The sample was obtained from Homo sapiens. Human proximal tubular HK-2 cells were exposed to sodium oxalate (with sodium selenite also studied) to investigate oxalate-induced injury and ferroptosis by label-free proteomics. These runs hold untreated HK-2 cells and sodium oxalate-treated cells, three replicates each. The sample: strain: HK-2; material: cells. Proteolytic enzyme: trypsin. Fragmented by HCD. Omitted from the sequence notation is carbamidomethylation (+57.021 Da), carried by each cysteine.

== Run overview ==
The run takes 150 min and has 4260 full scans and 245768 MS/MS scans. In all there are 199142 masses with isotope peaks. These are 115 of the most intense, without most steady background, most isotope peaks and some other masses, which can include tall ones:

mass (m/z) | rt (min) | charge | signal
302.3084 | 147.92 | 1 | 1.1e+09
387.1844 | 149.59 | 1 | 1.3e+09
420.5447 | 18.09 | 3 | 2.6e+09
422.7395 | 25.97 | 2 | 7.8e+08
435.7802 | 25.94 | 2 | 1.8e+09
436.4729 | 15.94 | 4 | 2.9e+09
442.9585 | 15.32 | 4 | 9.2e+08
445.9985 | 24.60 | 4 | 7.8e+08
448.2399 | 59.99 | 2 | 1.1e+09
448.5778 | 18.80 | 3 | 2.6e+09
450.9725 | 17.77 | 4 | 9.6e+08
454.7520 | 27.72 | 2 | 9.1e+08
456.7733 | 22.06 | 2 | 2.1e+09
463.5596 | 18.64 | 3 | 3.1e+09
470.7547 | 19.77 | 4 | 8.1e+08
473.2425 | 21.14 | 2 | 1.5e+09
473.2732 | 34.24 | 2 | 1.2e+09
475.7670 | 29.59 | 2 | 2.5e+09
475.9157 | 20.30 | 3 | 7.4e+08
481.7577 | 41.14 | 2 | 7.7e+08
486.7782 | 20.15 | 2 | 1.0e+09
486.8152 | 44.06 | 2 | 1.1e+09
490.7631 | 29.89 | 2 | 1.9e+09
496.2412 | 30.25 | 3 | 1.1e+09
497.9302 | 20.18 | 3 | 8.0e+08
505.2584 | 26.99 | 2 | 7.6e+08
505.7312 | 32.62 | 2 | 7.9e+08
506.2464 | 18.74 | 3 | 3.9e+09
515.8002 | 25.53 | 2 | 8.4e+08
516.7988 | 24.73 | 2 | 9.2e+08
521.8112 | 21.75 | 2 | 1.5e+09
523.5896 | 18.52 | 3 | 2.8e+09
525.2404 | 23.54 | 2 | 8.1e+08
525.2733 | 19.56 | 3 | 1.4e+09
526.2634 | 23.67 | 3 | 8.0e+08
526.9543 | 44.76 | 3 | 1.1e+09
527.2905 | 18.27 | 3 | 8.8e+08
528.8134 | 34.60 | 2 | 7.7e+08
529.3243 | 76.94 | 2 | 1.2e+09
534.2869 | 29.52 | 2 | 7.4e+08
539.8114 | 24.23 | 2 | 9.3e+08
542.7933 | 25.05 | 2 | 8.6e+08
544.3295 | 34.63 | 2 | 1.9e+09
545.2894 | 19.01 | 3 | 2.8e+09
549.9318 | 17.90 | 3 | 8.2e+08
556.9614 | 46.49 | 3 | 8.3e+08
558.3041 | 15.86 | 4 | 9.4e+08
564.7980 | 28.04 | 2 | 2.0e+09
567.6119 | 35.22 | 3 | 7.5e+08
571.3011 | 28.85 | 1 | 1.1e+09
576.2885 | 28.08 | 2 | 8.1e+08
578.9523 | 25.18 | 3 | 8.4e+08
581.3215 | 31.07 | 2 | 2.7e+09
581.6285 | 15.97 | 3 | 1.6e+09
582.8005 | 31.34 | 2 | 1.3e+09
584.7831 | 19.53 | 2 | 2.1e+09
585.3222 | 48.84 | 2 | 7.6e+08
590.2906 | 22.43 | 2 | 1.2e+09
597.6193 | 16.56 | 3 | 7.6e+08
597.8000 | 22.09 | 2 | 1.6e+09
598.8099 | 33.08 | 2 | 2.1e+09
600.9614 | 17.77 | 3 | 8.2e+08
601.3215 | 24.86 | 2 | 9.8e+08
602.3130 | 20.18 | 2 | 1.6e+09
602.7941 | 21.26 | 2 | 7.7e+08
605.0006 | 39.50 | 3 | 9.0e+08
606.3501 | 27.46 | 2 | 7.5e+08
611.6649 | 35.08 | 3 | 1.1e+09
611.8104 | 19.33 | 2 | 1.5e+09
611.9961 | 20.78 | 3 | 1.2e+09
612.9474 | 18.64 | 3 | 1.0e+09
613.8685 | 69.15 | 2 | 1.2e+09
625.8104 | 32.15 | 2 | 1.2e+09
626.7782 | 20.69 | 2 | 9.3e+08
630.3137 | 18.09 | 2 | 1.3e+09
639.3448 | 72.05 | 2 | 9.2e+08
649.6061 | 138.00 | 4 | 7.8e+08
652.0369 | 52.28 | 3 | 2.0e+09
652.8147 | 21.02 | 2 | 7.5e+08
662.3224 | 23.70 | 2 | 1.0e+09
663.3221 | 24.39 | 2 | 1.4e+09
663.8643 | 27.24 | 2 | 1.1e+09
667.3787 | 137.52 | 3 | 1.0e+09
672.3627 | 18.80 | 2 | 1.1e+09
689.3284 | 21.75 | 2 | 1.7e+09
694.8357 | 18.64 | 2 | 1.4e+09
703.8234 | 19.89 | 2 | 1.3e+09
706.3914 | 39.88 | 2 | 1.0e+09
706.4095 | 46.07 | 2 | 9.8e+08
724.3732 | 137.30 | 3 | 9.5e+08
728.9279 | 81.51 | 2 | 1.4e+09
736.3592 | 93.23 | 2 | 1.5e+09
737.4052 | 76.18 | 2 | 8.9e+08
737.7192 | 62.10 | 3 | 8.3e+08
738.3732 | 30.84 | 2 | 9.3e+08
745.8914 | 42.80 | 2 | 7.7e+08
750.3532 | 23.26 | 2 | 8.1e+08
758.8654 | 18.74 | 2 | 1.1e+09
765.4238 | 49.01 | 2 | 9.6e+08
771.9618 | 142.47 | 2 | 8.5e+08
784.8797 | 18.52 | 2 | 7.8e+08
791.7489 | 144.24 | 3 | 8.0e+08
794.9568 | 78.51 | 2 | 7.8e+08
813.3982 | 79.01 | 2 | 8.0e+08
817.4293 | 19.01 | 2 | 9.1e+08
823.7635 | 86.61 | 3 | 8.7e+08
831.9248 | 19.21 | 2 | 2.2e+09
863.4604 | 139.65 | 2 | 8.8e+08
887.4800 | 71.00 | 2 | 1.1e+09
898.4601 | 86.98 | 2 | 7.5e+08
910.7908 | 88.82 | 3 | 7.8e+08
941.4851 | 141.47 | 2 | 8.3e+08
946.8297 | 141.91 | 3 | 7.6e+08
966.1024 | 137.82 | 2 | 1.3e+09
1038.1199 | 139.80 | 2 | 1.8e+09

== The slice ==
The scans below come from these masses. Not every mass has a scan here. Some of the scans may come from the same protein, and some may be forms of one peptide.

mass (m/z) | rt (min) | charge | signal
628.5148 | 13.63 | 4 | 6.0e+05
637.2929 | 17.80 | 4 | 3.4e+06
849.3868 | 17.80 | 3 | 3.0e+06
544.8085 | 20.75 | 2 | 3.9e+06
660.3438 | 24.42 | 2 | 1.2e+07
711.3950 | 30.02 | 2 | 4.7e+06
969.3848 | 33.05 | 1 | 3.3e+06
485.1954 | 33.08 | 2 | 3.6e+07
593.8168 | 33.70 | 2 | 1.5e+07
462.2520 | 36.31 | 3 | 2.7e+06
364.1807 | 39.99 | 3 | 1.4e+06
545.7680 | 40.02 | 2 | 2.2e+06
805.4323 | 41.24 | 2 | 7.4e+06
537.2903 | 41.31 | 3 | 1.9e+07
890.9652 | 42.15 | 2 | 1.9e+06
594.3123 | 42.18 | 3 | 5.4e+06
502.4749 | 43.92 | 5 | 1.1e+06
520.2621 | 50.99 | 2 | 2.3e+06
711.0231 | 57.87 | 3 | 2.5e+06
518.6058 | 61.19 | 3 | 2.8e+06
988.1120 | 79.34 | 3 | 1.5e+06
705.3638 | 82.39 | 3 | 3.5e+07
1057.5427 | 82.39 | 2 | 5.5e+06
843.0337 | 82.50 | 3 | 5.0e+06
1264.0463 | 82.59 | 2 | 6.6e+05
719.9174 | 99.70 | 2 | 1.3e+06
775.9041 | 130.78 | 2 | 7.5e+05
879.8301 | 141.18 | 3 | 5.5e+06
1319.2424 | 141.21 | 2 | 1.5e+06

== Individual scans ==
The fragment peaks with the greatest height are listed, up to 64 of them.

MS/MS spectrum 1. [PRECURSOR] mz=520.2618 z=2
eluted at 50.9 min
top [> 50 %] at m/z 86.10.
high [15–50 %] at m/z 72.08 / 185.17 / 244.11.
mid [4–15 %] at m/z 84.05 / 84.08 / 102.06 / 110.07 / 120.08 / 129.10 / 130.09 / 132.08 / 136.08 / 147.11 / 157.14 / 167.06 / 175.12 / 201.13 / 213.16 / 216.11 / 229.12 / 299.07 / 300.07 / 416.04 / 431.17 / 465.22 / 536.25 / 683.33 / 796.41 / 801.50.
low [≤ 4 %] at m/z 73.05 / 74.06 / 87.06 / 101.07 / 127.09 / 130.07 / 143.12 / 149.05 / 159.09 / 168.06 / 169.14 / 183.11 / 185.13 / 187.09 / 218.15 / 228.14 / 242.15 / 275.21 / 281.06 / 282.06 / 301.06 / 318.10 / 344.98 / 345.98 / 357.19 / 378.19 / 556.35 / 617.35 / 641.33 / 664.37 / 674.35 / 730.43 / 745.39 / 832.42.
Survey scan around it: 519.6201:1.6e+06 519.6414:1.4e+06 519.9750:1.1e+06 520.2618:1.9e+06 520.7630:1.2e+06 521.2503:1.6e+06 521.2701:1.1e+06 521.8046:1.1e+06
Match: GWLFASCAK, 0.99
Peaks accounted for: 84.08 [K-NH3 immonium]; 86.10 [L/I immonium]; 120.08 [F immonium]; 129.10 [y(1)-H2O]; 130.09 [y(1)-NH3]; 147.11 [y(1)]; 159.09 [W immonium]; 201.13 [y(2)-NH3]; 216.11 [a(2)]; 218.15 [y(2)]; 244.11 [b(2)]; 357.19 [b(3)]; 378.19 [y(3)]; 465.22 [y(4)]; 536.25 [y(5)]; 683.33 [y(6)]; 796.41 [y(7)]

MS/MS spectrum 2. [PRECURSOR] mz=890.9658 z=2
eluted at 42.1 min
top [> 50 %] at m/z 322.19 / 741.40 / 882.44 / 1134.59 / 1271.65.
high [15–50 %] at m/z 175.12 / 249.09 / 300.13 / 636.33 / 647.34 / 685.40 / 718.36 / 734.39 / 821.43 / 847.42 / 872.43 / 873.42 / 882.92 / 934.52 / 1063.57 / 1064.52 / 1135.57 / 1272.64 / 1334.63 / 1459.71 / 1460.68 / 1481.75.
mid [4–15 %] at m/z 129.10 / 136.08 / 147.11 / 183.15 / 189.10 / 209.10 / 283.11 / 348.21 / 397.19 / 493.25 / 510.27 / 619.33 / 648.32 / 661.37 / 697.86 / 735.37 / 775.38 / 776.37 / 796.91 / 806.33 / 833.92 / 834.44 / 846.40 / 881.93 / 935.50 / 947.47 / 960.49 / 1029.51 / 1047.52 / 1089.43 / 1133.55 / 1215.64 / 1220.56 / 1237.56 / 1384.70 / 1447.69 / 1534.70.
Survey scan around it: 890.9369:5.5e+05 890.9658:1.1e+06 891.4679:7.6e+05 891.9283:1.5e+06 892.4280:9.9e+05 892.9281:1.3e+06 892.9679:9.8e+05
Match: NGQPIHAELSPVTDFR, 0.99
Peaks accounted for: 175.12 [y(1)]; 209.10 [int(HA)]; 283.11 [b(3)-NH3]; 300.13 [b(3)]; 322.19 [y(2)]; 348.21 [int(PIH)]; 397.19 [b(4)]; 493.25 [b(5)-NH3]; 510.27 [b(5)]; 619.33 [y(5)-H2O]; 636.33 [y(11)^2]; 647.34 [b(6)]; 661.37 [int(PIHAEL)]; 718.36 [b(7)]; 734.39 [y(6)]; 741.40 [y(13)^2]; 796.91 [y(14)-NH3^2]; 821.43 [y(7)]; 833.92 [y(15)^2]; 847.42 [b(8)]; 881.93 [p-H2O^2]; 882.44 [p-NH3^2]; 934.52 [y(8)]; 960.49 [b(9)]; 1029.51 [b(10)-H2O]; 1047.52 [b(10)]; 1063.57 [y(9)]; 1134.59 [y(10)]; 1271.65 [y(11)]; 1384.70 [y(12)]; 1459.71 [b(14)]; 1481.75 [y(13)]

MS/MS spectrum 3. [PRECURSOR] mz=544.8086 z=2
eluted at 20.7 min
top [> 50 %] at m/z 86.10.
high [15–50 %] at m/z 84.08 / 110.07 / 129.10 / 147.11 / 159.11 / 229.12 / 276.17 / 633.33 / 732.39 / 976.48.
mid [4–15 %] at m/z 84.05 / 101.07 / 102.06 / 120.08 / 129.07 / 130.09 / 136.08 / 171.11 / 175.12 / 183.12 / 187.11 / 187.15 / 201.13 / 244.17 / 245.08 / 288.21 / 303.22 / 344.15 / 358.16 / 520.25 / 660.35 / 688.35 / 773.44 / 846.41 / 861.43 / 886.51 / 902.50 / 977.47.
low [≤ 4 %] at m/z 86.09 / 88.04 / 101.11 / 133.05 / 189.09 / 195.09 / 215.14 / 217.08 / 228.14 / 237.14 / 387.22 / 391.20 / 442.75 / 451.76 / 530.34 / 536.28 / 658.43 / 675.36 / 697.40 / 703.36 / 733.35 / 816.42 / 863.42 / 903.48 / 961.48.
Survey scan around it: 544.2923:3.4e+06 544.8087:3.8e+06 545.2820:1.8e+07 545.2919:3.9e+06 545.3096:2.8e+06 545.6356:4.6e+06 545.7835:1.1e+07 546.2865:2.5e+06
Match: SVEDKLELR, 0.60; or another sequence or form, 0.40
Peaks accounted for: 84.05 [E-H2O immonium]; 84.08 [K-NH3 immonium]; 86.10 [L/I immonium]; 88.04 [D immonium]; 101.11 [K immonium]; 102.06 [E immonium]; 159.11 [a(2)]; 175.12 [y(1)]; 187.11 [b(2)]; 288.21 [y(2)]; 442.75 [y(7)-H2O^2]; 451.76 [y(7)^2]; 658.43 [y(5)]; 902.50 [y(7)]

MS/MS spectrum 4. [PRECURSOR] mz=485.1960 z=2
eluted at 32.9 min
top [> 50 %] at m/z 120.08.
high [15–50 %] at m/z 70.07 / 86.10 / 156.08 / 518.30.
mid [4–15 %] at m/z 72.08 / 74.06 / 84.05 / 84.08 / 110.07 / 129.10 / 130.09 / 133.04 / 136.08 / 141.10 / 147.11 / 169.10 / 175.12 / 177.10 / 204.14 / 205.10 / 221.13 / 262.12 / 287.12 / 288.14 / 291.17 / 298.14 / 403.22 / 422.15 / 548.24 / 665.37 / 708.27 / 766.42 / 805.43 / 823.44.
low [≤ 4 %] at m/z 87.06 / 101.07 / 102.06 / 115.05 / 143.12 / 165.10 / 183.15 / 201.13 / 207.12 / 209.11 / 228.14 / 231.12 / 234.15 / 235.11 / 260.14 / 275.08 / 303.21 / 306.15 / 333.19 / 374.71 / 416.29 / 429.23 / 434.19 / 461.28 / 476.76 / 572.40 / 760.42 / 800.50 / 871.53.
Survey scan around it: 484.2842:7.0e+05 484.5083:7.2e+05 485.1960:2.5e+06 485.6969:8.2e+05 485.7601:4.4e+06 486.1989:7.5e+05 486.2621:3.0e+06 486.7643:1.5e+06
Match: GGFCNFMH, 0.85; or another sequence or form, 0.15
Peaks accounted for: 87.06 [a(2)]; 110.07 [H immonium]; 115.05 [b(2)]; 120.08 [F immonium]; 133.04 [C(cam) immonium]; 156.08 [y(1)]; 262.12 [b(3)]; 287.12 [y(2)]; 422.15 [b(4)]; 434.19 [y(3)]; 548.24 [y(4)]; 708.27 [y(5)]

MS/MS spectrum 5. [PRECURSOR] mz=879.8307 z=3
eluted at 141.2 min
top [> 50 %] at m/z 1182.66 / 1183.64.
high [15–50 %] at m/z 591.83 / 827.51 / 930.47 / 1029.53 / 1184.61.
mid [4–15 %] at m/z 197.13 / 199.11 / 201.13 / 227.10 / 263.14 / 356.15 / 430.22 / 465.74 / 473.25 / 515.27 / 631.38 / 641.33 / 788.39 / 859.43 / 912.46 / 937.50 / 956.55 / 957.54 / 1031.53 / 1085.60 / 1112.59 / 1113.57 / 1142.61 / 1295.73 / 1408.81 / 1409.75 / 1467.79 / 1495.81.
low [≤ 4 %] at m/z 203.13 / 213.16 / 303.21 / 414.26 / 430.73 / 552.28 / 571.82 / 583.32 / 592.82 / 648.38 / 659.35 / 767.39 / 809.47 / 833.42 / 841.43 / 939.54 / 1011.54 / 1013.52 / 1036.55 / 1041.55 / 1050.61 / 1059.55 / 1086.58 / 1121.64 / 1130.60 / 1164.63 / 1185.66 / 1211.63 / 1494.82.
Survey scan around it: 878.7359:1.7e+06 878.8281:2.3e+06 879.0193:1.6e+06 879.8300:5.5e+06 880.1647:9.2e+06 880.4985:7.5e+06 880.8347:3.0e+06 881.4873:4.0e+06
Match: TVPVFESVEAAVLLPEEPVSQLGVK, 0.90
Peaks accounted for: 201.13 [b(2)]; 303.21 [y(3)]; 356.15 [int(PEE)]; 414.26 [y(8)^2]; 473.25 [int(PVFE)]; 591.83 [y(11)^2]; 631.38 [y(6)]; 648.38 [y(12)^2]; 827.51 [y(8)]; 939.54 [y(18)^2]; 956.55 [y(9)]; 1041.55 [b(10)-H2O]; 1059.55 [b(10)]; 1085.60 [y(10)]; 1112.59 [b(11)-H2O]; 1130.60 [b(11)]; 1164.63 [y(11)-H2O]; 1182.66 [y(11)]; 1211.63 [b(12)-H2O]; 1295.73 [y(12)]; 1408.81 [y(13)]

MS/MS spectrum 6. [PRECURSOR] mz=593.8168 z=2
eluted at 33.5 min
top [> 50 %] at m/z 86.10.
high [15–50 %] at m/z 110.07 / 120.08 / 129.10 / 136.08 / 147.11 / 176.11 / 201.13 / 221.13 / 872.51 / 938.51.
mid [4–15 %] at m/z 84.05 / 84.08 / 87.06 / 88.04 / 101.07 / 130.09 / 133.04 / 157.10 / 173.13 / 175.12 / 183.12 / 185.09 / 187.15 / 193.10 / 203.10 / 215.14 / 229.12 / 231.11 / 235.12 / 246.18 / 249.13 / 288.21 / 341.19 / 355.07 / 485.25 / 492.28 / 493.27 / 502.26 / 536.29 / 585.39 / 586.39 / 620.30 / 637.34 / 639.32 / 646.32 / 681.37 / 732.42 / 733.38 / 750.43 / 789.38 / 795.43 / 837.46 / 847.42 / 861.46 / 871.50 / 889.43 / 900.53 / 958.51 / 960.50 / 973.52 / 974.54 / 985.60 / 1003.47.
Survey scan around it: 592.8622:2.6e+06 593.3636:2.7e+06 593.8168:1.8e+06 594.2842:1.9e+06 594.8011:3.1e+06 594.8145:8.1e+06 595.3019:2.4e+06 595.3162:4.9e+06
Match: FTTSLTNFQK, 0.95
Peaks accounted for: 84.05 [Q-NH3 immonium]; 84.08 [K-NH3 immonium]; 86.10 [L/I immonium]; 87.06 [N immonium]; 101.07 [Q immonium]; 120.08 [F immonium]; 129.10 [y(1)-H2O]; 130.09 [y(1)-NH3]; 147.11 [y(1)]; 221.13 [a(2)]; 249.13 [b(2)]; 536.29 [y(4)]; 637.34 [y(5)]; 732.42 [y(6)-H2O]; 750.43 [y(6)]; 837.46 [y(7)]; 938.51 [y(8)]

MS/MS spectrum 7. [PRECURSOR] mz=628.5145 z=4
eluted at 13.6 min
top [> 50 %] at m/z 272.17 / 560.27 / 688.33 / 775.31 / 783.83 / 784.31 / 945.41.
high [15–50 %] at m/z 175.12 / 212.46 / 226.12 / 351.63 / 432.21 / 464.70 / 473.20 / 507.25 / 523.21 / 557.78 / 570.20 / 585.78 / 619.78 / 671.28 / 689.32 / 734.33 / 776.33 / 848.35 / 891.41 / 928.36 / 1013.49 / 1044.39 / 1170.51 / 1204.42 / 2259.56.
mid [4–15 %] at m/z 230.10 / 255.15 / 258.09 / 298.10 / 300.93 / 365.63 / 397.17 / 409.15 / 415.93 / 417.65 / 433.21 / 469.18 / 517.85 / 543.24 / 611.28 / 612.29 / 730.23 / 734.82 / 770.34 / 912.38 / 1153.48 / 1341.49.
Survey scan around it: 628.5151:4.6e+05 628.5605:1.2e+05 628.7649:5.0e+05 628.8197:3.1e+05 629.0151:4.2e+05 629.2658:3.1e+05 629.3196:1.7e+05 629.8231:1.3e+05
Match: CGNHTCSQVCHPQPCQQCPR, 0.99
Peaks accounted for: 175.12 [y(1)]; 255.15 [y(2)-NH3]; 272.17 [y(2)]; 397.17 [int(VCH)]; 409.15 [b(7)^2]; 432.21 [y(3)]; 464.70 [y(7)-NH3^2]; 473.20 [y(7)^2]; 543.24 [y(4)-NH3]; 560.27 [y(4)]; 570.20 [b(5)]; 688.33 [y(5)]; 730.23 [b(6)]; 783.83 [y(12)^2]; 784.31 [y(19)^3]; 848.35 [y(6)]; 945.41 [y(7)]; 1044.39 [b(9)]; 1153.48 [y(9)-NH3]; 1170.51 [y(9)]; 1204.42 [b(10)]; 1341.49 [b(11)]

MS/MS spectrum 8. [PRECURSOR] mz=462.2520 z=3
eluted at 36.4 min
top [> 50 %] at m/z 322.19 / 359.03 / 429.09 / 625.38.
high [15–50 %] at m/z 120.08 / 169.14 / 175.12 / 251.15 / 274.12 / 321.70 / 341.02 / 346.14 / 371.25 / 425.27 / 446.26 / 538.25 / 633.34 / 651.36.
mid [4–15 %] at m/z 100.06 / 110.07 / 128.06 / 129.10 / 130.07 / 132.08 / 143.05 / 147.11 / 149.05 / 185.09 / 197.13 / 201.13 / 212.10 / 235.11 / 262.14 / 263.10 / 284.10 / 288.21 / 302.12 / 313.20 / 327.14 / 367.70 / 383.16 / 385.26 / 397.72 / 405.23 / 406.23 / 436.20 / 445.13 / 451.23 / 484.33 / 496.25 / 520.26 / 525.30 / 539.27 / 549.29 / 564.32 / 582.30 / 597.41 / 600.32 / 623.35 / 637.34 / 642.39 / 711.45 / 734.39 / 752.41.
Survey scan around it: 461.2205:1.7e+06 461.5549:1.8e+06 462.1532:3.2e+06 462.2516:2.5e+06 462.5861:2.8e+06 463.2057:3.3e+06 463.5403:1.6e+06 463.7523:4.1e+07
Against scan 2, the neutral mass is about 396.18 Da lighter. Shared peaks include that scan's y(1) and y(6). Shifted by that mass: scan 2's b(6) to 251.15 (b(2) here), b(8) to 451.23 (b(4) here).
Match: IHAELSPVTDFR, 0.99
Peaks accounted for: 110.07 [H immonium]; 120.08 [F immonium]; 175.12 [y(1)]; 251.15 [b(2)]; 322.19 [b(3)]; 367.70 [y(6)^2]; 451.23 [b(4)]; 520.26 [y(4)-H2O]; 564.32 [b(5)]; 633.34 [b(6)-H2O]; 637.34 [y(5)]; 651.36 [b(6)]; 734.39 [y(6)]

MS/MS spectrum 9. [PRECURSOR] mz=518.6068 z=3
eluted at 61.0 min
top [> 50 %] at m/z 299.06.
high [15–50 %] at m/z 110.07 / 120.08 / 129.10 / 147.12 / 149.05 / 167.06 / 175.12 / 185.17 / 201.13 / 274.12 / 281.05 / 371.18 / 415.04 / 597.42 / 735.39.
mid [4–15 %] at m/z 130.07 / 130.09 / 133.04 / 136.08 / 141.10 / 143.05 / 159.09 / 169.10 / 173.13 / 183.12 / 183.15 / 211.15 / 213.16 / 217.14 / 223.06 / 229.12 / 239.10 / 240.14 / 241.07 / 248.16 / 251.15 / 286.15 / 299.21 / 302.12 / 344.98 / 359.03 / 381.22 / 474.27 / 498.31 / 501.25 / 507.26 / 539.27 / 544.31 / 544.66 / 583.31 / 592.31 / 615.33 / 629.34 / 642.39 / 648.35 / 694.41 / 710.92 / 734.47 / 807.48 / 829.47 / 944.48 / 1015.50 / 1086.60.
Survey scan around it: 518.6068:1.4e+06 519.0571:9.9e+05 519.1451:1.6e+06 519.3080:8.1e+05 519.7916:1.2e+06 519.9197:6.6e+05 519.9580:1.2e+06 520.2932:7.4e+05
Match: CPLPAADSLMHLTK, 0.99
Peaks accounted for: 110.07 [H immonium]; 129.10 [y(1)-H2O]; 130.09 [y(1)-NH3]; 133.04 [a(1)]; 147.12 [y(1)]; 248.16 [y(2)]; 371.18 [b(3)]; 498.31 [y(4)]; 539.27 [b(5)]; 583.31 [y(11)-H2O^2]; 592.31 [y(11)^2]; 629.34 [y(5)]; 829.47 [y(7)]; 944.48 [y(8)]

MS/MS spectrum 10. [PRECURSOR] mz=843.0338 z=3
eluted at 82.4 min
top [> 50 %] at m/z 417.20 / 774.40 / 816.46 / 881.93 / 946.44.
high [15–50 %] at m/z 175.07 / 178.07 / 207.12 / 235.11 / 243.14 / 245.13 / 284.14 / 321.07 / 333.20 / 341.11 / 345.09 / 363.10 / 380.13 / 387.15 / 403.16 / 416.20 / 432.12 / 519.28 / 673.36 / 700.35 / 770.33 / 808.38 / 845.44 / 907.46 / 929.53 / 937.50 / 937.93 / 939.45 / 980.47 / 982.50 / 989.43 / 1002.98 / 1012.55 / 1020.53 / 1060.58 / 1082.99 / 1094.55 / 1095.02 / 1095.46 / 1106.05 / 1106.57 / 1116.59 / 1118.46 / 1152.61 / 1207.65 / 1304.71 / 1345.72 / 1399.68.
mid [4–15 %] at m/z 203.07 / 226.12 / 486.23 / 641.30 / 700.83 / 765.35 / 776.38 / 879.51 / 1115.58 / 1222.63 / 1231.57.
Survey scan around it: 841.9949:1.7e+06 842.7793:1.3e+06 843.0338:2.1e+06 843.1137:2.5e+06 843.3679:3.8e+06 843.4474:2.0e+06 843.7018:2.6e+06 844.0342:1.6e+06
Match: DSCCLEFSESCGLHAPGTWWK, 0.99
Peaks accounted for: 175.07 [a(2)]; 203.07 [b(2)]; 226.12 [int(APG)]; 333.20 [y(2)]; 345.09 [b(3)-H2O]; 363.10 [b(3)]; 519.28 [y(3)]; 700.35 [y(12)^2]; 774.40 [y(6)]; 808.38 [y(14)^2]; 845.44 [y(7)]; 881.93 [y(15)^2]; 937.93 [y(16)-NH3^2]; 946.44 [y(16)^2]; 982.50 [y(8)]; 1002.98 [y(17)^2]; 1082.99 [y(18)^2]; 1152.61 [y(10)]; 1399.68 [y(12)]

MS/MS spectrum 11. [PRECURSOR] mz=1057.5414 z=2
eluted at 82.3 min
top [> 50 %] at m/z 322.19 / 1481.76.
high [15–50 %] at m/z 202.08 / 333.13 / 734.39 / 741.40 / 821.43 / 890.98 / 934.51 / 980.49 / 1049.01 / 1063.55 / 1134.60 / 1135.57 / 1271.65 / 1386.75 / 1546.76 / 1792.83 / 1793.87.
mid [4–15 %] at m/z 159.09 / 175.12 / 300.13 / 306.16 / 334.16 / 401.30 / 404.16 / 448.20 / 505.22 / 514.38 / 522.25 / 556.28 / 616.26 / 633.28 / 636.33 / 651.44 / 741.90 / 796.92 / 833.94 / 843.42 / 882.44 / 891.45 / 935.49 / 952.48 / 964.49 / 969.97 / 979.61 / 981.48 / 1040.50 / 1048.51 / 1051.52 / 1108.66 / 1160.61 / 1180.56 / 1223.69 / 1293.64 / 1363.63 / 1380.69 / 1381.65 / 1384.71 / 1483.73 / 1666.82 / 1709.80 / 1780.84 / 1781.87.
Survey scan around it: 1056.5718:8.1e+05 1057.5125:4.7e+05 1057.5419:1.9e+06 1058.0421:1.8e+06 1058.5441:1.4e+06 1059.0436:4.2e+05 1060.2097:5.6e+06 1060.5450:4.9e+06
Against scan 2, the neutral mass is about 333.15 Da heavier. The peaks in common include scan 2's y(8), y(9), y(10), y(11), y(11)^2, y(12), y(13) and y(13)^2. Shifted by that mass: scan 2's b(3) to 633.28 (b(5) here), b(5) to 843.42 (b(7) here), b(6) to 980.49 (b(8) here), b(7) to 1051.52 (b(9) here), b(8) to 1180.56 (b(10) here).
Match: WFNGQPIHAELSPVTDFR, 0.99
Peaks accounted for: 159.09 [W immonium]; 175.12 [y(1)]; 300.13 [int(NGQ)]; 306.16 [a(2)]; 322.19 [y(2)]; 334.16 [b(2)]; 448.20 [b(3)]; 505.22 [b(4)]; 616.26 [b(5)-NH3]; 633.28 [b(5)]; 636.33 [y(11)^2]; 734.39 [y(6)]; 741.40 [y(13)^2]; 796.92 [y(14)-NH3^2]; 821.43 [y(7)]; 833.94 [y(15)^2]; 843.42 [b(7)]; 882.44 [y(16)-NH3^2]; 934.51 [y(8)]; 952.48 [a(8)]; 964.49 [y(17)^2]; 980.49 [b(8)]; 1048.51 [p-H2O^2]; 1049.01 [p-NH3^2]; 1051.52 [b(9)]; 1063.55 [y(9)]; 1134.60 [y(10)]; 1180.56 [b(10)]; 1271.65 [y(11)]; 1293.64 [b(11)]; 1363.63 [b(12)-NH3]; 1380.69 [b(12)]; 1384.71 [y(12)]; 1481.76 [y(13)]

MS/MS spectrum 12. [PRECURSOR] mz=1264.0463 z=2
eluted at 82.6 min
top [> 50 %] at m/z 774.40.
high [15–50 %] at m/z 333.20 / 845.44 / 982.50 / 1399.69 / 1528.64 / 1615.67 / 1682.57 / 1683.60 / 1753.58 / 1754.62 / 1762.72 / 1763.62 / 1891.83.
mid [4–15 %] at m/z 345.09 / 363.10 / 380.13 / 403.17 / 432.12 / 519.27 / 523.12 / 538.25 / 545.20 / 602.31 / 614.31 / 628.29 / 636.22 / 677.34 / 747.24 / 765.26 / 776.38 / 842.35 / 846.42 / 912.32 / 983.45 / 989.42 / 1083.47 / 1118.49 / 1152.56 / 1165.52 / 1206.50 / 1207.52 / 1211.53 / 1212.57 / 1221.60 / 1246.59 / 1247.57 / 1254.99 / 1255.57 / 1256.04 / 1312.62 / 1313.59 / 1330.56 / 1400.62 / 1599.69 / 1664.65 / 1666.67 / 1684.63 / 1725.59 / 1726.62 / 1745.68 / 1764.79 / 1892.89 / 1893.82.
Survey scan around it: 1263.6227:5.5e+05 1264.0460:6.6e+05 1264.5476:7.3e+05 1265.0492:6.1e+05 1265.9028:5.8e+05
Same neutral mass as scan 10, in a different charge state and at about the same time. Recurring here: that scan's b(3), y(2), y(6), y(7) and y(8).
Match: DSCCLEFSESCGLHAPGTWWK, 0.99
Peaks accounted for: 333.20 [y(2)]; 345.09 [b(3)-H2O]; 363.10 [b(3)]; 403.17 [int(CLE)]; 519.27 [y(3)]; 523.12 [b(4)]; 602.31 [y(4)-H2O]; 628.29 [int(PGTWW)]; 636.22 [b(5)]; 677.34 [y(5)]; 747.24 [b(6)-H2O]; 765.26 [b(6)]; 774.40 [y(6)]; 845.44 [y(7)]; 912.32 [b(7)]; 982.50 [y(8)]; 1206.50 [y(20)^2]; 1312.62 [y(11)]; 1891.83 [y(16)]

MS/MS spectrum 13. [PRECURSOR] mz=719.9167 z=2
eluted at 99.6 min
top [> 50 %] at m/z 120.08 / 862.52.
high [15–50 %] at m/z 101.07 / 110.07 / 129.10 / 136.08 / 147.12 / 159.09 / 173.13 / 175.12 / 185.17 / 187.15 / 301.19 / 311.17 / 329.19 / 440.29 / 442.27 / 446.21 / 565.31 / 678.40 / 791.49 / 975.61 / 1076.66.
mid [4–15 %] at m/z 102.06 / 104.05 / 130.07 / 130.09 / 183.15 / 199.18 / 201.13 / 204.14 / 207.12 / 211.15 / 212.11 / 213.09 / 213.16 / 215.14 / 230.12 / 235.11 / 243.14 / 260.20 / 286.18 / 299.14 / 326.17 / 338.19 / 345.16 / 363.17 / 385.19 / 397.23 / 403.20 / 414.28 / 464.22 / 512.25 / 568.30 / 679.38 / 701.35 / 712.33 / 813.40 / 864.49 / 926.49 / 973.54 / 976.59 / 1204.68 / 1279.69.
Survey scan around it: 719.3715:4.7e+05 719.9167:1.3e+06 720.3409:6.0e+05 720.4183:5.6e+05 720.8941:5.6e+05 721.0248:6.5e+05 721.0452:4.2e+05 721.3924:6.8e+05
Match: FSQTIALLNIYR, 0.99
Peaks accounted for: 101.07 [Q immonium]; 120.08 [F immonium]; 136.08 [Y immonium]; 175.12 [y(1)]; 207.12 [a(2)]; 235.11 [b(2)]; 286.18 [int(TIA)]; 338.19 [y(2)]; 345.16 [b(3)-H2O]; 363.17 [b(3)]; 446.21 [b(4)-H2O]; 464.22 [b(4)]; 565.31 [y(4)]; 678.40 [y(5)]; 791.49 [y(6)]; 862.52 [y(7)]; 975.61 [y(8)]; 1076.66 [y(9)]

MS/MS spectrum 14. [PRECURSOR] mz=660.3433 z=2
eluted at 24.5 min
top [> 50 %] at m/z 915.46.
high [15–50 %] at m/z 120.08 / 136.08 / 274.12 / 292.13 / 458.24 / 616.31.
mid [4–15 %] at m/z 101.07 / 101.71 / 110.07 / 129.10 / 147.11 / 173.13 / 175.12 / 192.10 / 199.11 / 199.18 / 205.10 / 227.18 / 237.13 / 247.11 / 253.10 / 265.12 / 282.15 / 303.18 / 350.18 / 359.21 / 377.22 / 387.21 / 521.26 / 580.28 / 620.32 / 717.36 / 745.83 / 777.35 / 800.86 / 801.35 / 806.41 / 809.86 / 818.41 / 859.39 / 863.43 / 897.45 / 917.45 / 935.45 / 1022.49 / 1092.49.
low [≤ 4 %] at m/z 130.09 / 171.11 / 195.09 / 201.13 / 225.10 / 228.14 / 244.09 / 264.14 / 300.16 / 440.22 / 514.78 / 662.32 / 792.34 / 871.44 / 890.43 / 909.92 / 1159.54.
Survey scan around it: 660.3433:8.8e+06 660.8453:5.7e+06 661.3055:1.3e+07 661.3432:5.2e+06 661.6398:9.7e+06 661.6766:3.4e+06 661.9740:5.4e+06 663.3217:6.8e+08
Match: FGSLPTTPSEQR, 0.99
Peaks accounted for: 101.07 [Q immonium]; 120.08 [F immonium]; 171.11 [int(PT-CO)]; 173.13 [int(SL-CO)]; 175.12 [y(1)]; 199.11 [int(PT)]; 201.13 [int(SL)]; 205.10 [b(2)]; 264.14 [a(3)]; 274.12 [b(3)-H2O]; 282.15 [int(PTT-H2O)]; 292.13 [b(3)]; 300.16 [int(PTT)]; 350.18 [y(6)-H2O^2]; 387.21 [b(4)-H2O]; 458.24 [y(8)^2]; 514.78 [y(9)^2]; 616.31 [y(5)]; 717.36 [y(6)]; 818.41 [y(7)]; 897.45 [y(8)-H2O]; 915.46 [y(8)]

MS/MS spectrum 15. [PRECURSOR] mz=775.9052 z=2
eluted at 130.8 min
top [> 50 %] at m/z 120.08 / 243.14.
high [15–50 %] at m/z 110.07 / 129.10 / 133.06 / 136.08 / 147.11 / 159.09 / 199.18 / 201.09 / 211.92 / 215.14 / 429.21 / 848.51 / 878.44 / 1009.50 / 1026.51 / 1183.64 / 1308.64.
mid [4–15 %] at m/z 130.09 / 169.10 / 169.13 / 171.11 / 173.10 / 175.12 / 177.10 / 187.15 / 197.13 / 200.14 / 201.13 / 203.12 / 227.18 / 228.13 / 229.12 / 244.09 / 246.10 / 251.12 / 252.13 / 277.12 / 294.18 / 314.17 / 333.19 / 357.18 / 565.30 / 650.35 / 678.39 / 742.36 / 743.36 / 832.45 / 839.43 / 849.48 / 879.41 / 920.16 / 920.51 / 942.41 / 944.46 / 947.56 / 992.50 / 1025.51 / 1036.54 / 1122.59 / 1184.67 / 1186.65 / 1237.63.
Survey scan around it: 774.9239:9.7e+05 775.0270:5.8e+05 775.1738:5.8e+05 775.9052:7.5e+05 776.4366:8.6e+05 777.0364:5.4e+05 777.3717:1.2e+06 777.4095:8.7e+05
Match: LEADIMDINEIFK, 0.99
Peaks accounted for: 120.08 [F immonium]; 129.10 [y(1)-H2O]; 130.09 [y(1)-NH3]; 147.11 [y(1)]; 215.14 [a(2)]; 243.14 [b(2)]; 294.18 [y(2)]; 314.17 [b(3)]; 357.18 [int(INE)]; 650.35 [y(5)]; 1009.50 [y(8)]; 1122.59 [y(9)]; 1237.63 [y(10)]; 1308.64 [y(11)]

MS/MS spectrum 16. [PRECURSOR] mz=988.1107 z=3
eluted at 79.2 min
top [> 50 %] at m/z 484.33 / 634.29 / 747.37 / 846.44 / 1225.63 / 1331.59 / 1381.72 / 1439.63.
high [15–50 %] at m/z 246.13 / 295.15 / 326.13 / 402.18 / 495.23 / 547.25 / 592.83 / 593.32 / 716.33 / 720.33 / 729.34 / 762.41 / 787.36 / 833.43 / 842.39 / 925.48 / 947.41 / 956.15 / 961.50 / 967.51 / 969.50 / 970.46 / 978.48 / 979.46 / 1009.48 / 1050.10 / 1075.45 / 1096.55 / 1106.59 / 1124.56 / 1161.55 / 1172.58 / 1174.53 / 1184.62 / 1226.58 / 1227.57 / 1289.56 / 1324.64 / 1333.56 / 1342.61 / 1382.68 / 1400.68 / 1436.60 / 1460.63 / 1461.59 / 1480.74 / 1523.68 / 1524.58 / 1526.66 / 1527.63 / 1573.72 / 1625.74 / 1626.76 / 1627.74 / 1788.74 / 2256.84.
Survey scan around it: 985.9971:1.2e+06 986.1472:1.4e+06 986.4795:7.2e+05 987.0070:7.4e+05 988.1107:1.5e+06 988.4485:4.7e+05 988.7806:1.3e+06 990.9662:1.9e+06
Match: GHMVAGYACQVDFSPDMSYVISGDGNGK, 0.99
Peaks accounted for: 326.13 [b(3)]; 547.25 [y(6)]; 634.29 [y(7)]; 716.33 [b(7)]; 720.33 [y(14)^2]; 729.34 [y(8)-H2O]; 747.37 [y(8)]; 787.36 [b(8)]; 846.44 [y(9)]; 947.41 [b(9)]; 1009.48 [y(10)]; 1075.45 [b(10)]; 1096.55 [y(11)]; 1174.53 [b(11)]; 1227.57 [y(12)]; 1289.56 [b(12)]; 1342.61 [y(13)]; 1436.60 [b(13)]; 1439.63 [y(14)]; 1523.68 [b(14)]; 1526.66 [y(15)]; 1788.74 [y(17)]

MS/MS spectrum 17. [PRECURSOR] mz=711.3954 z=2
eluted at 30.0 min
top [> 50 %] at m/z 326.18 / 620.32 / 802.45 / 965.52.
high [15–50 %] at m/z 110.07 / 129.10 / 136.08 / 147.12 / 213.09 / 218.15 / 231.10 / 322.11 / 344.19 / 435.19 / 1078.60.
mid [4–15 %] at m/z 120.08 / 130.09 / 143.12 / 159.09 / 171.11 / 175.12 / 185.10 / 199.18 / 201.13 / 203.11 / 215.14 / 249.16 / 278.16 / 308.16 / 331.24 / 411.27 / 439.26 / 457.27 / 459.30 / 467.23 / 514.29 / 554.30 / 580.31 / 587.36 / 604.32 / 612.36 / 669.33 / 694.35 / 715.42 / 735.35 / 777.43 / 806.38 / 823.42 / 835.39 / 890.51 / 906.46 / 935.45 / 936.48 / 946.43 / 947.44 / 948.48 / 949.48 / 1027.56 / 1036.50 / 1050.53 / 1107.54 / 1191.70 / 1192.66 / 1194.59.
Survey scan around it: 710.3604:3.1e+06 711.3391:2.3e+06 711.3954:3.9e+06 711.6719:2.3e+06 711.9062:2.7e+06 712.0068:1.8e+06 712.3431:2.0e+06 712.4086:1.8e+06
Match: ETLLYSQQQLAK, 0.99
Peaks accounted for: 129.10 [y(1)-H2O]; 130.09 [y(1)-NH3]; 136.08 [Y immonium]; 147.12 [y(1)]; 201.13 [y(2)-NH3]; 203.11 [a(2)]; 213.09 [b(2)-H2O]; 215.14 [int(TL)]; 218.15 [y(2)]; 231.10 [b(2)]; 326.18 [b(3)-H2O]; 331.24 [y(3)]; 344.19 [b(3)]; 439.26 [b(4)-H2O]; 457.27 [b(4)]; 459.30 [y(4)]; 587.36 [y(5)]; 715.42 [y(6)]; 802.45 [y(7)]; 948.48 [y(8)-NH3]; 965.52 [y(8)]; 1078.60 [y(9)]; 1191.70 [y(10)]

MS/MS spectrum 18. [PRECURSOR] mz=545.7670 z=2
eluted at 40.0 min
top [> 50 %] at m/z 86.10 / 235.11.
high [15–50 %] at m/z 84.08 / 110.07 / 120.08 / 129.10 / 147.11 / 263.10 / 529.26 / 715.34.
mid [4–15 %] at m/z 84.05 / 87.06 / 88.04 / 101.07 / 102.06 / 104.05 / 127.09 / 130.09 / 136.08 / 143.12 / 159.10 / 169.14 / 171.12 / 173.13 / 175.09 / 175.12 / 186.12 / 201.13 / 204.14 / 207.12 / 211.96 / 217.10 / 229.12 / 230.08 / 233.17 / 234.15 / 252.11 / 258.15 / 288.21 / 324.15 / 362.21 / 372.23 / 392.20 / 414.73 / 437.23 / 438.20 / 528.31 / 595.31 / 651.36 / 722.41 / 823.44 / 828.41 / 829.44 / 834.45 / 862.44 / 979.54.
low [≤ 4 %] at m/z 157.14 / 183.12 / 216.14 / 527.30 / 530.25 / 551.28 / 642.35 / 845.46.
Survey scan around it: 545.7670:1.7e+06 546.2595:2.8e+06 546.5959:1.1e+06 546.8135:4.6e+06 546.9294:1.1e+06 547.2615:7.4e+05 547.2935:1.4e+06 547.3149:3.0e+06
Match: DFLWHNMK, 0.98
Peaks accounted for: 84.08 [K-NH3 immonium]; 86.10 [L/I immonium]; 87.06 [N immonium]; 88.04 [a(1)]; 104.05 [M immonium]; 110.07 [H immonium]; 120.08 [F immonium]; 129.10 [y(1)-H2O]; 130.09 [y(1)-NH3]; 147.11 [y(1)]; 159.10 [W immonium]; 235.11 [a(2)]; 252.11 [int(HN)]; 263.10 [b(2)]; 392.20 [y(3)]; 414.73 [y(6)^2]; 529.26 [y(4)]; 715.34 [y(5)]; 828.41 [y(6)]

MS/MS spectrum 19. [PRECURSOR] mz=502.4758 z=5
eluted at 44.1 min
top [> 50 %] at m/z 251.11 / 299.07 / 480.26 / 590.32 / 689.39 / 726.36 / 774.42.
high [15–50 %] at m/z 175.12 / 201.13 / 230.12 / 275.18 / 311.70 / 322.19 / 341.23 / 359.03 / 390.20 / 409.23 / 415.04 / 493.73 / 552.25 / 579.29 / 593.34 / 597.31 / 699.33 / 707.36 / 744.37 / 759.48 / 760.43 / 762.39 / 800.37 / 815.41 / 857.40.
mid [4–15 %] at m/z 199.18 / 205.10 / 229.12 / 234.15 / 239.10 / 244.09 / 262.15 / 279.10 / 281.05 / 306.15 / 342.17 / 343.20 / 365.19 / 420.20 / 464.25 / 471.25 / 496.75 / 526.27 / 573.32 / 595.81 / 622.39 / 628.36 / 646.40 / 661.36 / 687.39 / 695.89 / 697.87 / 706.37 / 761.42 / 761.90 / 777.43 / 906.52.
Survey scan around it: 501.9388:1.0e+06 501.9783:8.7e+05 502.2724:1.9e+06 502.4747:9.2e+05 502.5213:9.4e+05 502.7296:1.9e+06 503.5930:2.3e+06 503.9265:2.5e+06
Match: none found

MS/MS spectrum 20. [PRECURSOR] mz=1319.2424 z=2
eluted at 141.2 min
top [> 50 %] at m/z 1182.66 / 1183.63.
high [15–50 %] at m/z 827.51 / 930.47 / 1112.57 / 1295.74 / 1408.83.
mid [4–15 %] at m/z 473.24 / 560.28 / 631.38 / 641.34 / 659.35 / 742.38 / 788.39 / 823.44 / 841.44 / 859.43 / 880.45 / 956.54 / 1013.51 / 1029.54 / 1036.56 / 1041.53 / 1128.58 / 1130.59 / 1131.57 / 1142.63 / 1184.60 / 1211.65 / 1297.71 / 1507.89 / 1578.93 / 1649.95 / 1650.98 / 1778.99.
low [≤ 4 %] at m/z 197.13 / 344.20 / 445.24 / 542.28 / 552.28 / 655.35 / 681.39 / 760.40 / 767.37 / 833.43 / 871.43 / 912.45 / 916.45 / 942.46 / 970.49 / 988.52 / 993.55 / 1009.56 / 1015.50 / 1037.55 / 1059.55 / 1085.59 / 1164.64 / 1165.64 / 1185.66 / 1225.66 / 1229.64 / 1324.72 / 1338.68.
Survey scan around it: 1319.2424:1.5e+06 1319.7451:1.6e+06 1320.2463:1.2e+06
Same neutral mass as scan 5, at another charge and at about the same time. The peaks in common include that scan's b(11), y(6), y(8), y(9), y(10), y(11), y(12) and y(13).
Match: TVPVFESVEAAVLLPEEPVSQLGVK, 0.99
Peaks accounted for: 197.13 [int(VP)]; 473.24 [int(PVFE)]; 560.28 [int(PVFES)]; 631.38 [y(6)]; 655.35 [b(6)-H2O]; 659.35 [int(PVFESV)]; 742.38 [b(7)-H2O]; 760.40 [b(7)]; 827.51 [y(8)]; 841.44 [b(8)-H2O]; 956.54 [y(9)]; 970.49 [b(9)-H2O]; 988.52 [b(9)]; 1041.53 [b(10)-H2O]; 1059.55 [b(10)]; 1085.59 [y(10)]; 1112.57 [b(11)-H2O]; 1130.59 [b(11)]; 1164.64 [y(11)-H2O]; 1165.64 [y(11)-NH3]; 1182.66 [y(11)]; 1211.65 [b(12)-H2O]; 1229.64 [b(12)]; 1295.74 [y(12)]; 1324.72 [b(13)-H2O]; 1408.83 [y(13)]; 1507.89 [y(14)]; 1578.93 [y(15)]; 1649.95 [y(16)]; 1778.99 [y(17)]

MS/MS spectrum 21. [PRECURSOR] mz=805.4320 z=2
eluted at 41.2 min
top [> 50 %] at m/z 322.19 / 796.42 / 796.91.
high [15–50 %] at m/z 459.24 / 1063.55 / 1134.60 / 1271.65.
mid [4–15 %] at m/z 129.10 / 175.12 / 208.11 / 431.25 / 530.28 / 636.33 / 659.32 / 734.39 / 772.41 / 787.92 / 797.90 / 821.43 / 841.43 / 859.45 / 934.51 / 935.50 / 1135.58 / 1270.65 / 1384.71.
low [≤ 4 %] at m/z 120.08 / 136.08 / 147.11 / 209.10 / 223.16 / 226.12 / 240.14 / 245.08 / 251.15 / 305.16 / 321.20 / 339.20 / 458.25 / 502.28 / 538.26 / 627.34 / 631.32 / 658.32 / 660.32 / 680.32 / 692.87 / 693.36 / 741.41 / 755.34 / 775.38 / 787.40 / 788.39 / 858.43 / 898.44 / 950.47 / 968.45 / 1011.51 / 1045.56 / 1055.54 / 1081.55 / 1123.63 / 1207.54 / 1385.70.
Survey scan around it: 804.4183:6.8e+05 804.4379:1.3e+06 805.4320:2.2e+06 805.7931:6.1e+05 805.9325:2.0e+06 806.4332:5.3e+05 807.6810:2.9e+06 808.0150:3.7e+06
Relative to scan 2, this peptide measures about 171.07 Da lighter. Recurring here: scan 2's y(7), y(8), y(9), y(10), y(11), y(11)^2, y(12) and y(13)^2. Shifted by that mass: that scan's b(4) to 226.12 (b(2) here), b(5) to 339.20 (b(3) here).
Match: QPIHAELSPVTDFR, 0.99
Peaks accounted for: 120.08 [F immonium]; 175.12 [y(1)]; 208.11 [b(2)-H2O]; 209.10 [int(HA)]; 223.16 [int(IH-CO)]; 226.12 [b(2)]; 251.15 [int(IH)]; 305.16 [y(2)-NH3]; 321.20 [b(3)-H2O]; 322.19 [y(2)]; 339.20 [b(3)]; 458.25 [b(4)-H2O]; 459.24 [b(4)-NH3]; 530.28 [b(5)-NH3]; 538.26 [y(4)]; 627.34 [y(11)-H2O^2]; 636.33 [y(11)^2]; 659.32 [b(6)-NH3]; 692.87 [y(12)^2]; 734.39 [y(6)]; 741.41 [y(13)^2]; 772.41 [b(7)-NH3]; 796.42 [p-H2O^2]; 796.91 [p-NH3^2]; 821.43 [y(7)]; 859.45 [b(8)-NH3]; 934.51 [y(8)]; 1045.56 [y(9)-H2O]; 1063.55 [y(9)]; 1134.60 [y(10)]; 1270.65 [b(12)-H2O]; 1271.65 [y(11)]; 1384.71 [y(12)]

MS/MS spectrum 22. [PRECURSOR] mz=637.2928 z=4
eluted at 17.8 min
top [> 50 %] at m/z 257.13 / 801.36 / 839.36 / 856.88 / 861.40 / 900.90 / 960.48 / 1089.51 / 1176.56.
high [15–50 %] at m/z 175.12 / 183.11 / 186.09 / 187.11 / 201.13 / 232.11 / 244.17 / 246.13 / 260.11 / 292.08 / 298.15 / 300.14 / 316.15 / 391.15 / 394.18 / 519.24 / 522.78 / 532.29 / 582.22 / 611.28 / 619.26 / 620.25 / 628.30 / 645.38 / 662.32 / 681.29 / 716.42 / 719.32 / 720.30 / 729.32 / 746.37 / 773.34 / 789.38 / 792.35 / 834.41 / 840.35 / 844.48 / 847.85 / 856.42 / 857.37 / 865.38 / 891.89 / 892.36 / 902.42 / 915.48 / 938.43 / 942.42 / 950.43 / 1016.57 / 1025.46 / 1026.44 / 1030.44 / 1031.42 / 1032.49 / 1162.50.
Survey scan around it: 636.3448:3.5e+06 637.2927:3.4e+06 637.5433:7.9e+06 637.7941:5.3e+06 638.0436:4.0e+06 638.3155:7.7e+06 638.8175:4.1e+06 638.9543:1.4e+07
Match: AGQVMCVAQGSGHTHSVGTVCCSR, 0.99
Peaks accounted for: 175.12 [y(1)]; 257.13 [b(3)]; 582.22 [y(4)]; 681.29 [y(5)]; 720.30 [y(13)-H2O^2]; 729.32 [y(13)^2]; 792.35 [y(15)-H2O^2]; 801.36 [y(15)^2]; 839.36 [y(7)]; 856.88 [y(16)-NH3^2]; 865.38 [y(16)^2]; 891.89 [y(17)-H2O^2]; 900.90 [y(17)^2]; 938.43 [y(8)]; 950.43 [y(18)^2]; 1025.46 [y(9)]; 1030.44 [y(19)^2]; 1089.51 [b(11)]; 1162.50 [y(10)]

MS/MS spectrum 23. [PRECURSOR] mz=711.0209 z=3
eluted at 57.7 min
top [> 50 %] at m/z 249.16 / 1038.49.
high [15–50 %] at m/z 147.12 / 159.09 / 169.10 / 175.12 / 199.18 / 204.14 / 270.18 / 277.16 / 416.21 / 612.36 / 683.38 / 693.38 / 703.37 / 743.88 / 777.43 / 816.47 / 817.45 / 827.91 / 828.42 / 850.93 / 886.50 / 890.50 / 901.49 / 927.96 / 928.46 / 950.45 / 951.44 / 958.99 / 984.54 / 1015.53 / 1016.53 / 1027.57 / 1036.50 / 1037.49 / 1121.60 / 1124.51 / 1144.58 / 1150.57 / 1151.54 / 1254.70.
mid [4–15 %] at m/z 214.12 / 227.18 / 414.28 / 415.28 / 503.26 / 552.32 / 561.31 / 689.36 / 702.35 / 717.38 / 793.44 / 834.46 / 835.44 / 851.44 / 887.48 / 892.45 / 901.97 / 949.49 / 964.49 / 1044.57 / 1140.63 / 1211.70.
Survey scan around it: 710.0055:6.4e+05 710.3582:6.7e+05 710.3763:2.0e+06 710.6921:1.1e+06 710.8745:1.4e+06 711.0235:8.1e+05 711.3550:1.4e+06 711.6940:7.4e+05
Match: YIAEPSMHSMPAVTLSPN[+0.9840]GK, 0.85; or another sequence or form, 0.15
Peaks accounted for: 147.12 [y(1)]; 204.14 [y(2)]; 249.16 [a(2)]; 277.16 [b(2)]; 416.21 [y(4)]; 717.38 [y(7)]; 816.47 [y(8)]; 827.91 [y(16)^2]; 828.42 [y(16)^2 iso1]; 887.48 [y(9)]; 927.96 [y(18)^2]; 928.46 [y(18)^2 iso1]; 984.54 [y(10)]

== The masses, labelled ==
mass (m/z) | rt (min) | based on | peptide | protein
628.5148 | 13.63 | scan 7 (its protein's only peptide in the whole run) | CGNHTCSQVCHPQPCQQCPR | NFX1 (rests on one peptide)
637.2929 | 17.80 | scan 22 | AGQVMCVAQGSGHTHSVGTVCCSR | TBL3
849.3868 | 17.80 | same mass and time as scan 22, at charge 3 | AGQVMCVAQGSGHTHSVGTVCCSR | TBL3
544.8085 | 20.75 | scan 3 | SVEDKLELR (uncertain) | THOC7, if the peptide is right
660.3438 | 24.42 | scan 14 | FGSLPTTPSEQR | STX7
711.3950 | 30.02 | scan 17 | ETLLYSQQQLAK | SNX1
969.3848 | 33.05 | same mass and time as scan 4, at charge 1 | GGFCNFMH | U2AF1 (or a close relative)
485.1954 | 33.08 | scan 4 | GGFCNFMH | U2AF1 (or a close relative)
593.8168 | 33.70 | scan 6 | FTTSLTNFQK | STX7
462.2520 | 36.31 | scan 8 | IHAELSPVTDFR | U2AF1
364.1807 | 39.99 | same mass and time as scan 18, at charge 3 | DFLWHNMK | TBL3
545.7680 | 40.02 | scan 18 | DFLWHNMK | TBL3
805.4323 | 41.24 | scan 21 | QPIHAELSPVTDFR | U2AF1
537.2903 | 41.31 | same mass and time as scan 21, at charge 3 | QPIHAELSPVTDFR | U2AF1
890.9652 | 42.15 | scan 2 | NGQPIHAELSPVTDFR | U2AF1
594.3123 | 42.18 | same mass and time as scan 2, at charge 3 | NGQPIHAELSPVTDFR | U2AF1
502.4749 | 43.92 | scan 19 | unassigned | -
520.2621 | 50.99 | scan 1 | GWLFASCAK | TBL3
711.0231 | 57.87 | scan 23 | YIAEPSMHSMPAVTLSPN[+0.9840]GK | CDC40
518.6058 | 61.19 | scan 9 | CPLPAADSLMHLTK | CDC40
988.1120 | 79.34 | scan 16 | GHMVAGYACQVDFSPDMSYVISGDGNGK | CDC40
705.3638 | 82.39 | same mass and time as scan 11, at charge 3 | WFNGQPIHAELSPVTDFR | U2AF1
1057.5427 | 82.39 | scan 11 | WFNGQPIHAELSPVTDFR | U2AF1
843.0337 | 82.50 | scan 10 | DSCCLEFSESCGLHAPGTWWK | TSPAN4
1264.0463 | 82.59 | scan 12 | DSCCLEFSESCGLHAPGTWWK | TSPAN4
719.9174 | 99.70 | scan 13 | FSQTIALLNIYR | U2AF1
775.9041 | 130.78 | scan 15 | LEADIMDINEIFK | STX7
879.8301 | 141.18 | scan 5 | TVPVFESVEAAVLLPEEPVSQLGVK | TBL3
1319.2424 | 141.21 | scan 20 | TVPVFESVEAAVLLPEEPVSQLGVK | TBL3

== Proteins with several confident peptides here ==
- Scans 1, 5, 18, 20 and 22: 4 peptides of Transducin beta-like protein 3 (TBL3, Q12788). These scans cover residues 232-256, 388-396, 408-431 and 782-789 of its 808 residues.
- Scans 2, 4, 8, 11, 13 and 21: 6 peptides of Splicing factor U2AF 35 kDa subunit (U2AF1, Q01081). These scans cover residues 42-53, 134-151 and 166-173 of its 240 residues. 1 of the peptides could also come from a close relative.
- Scans 6, 14 and 15: 3 peptides of Syntaxin-7 (STX7, O15400). These scans cover residues 73-84, 97-106 and 178-190 of its 261 residues.
- Scans 9, 16 and 23: 3 peptides of Pre-mRNA-processing factor 17 (CDC40, O60508). These scans cover residues 29-42, 455-474 and 504-531 of its 579 residues.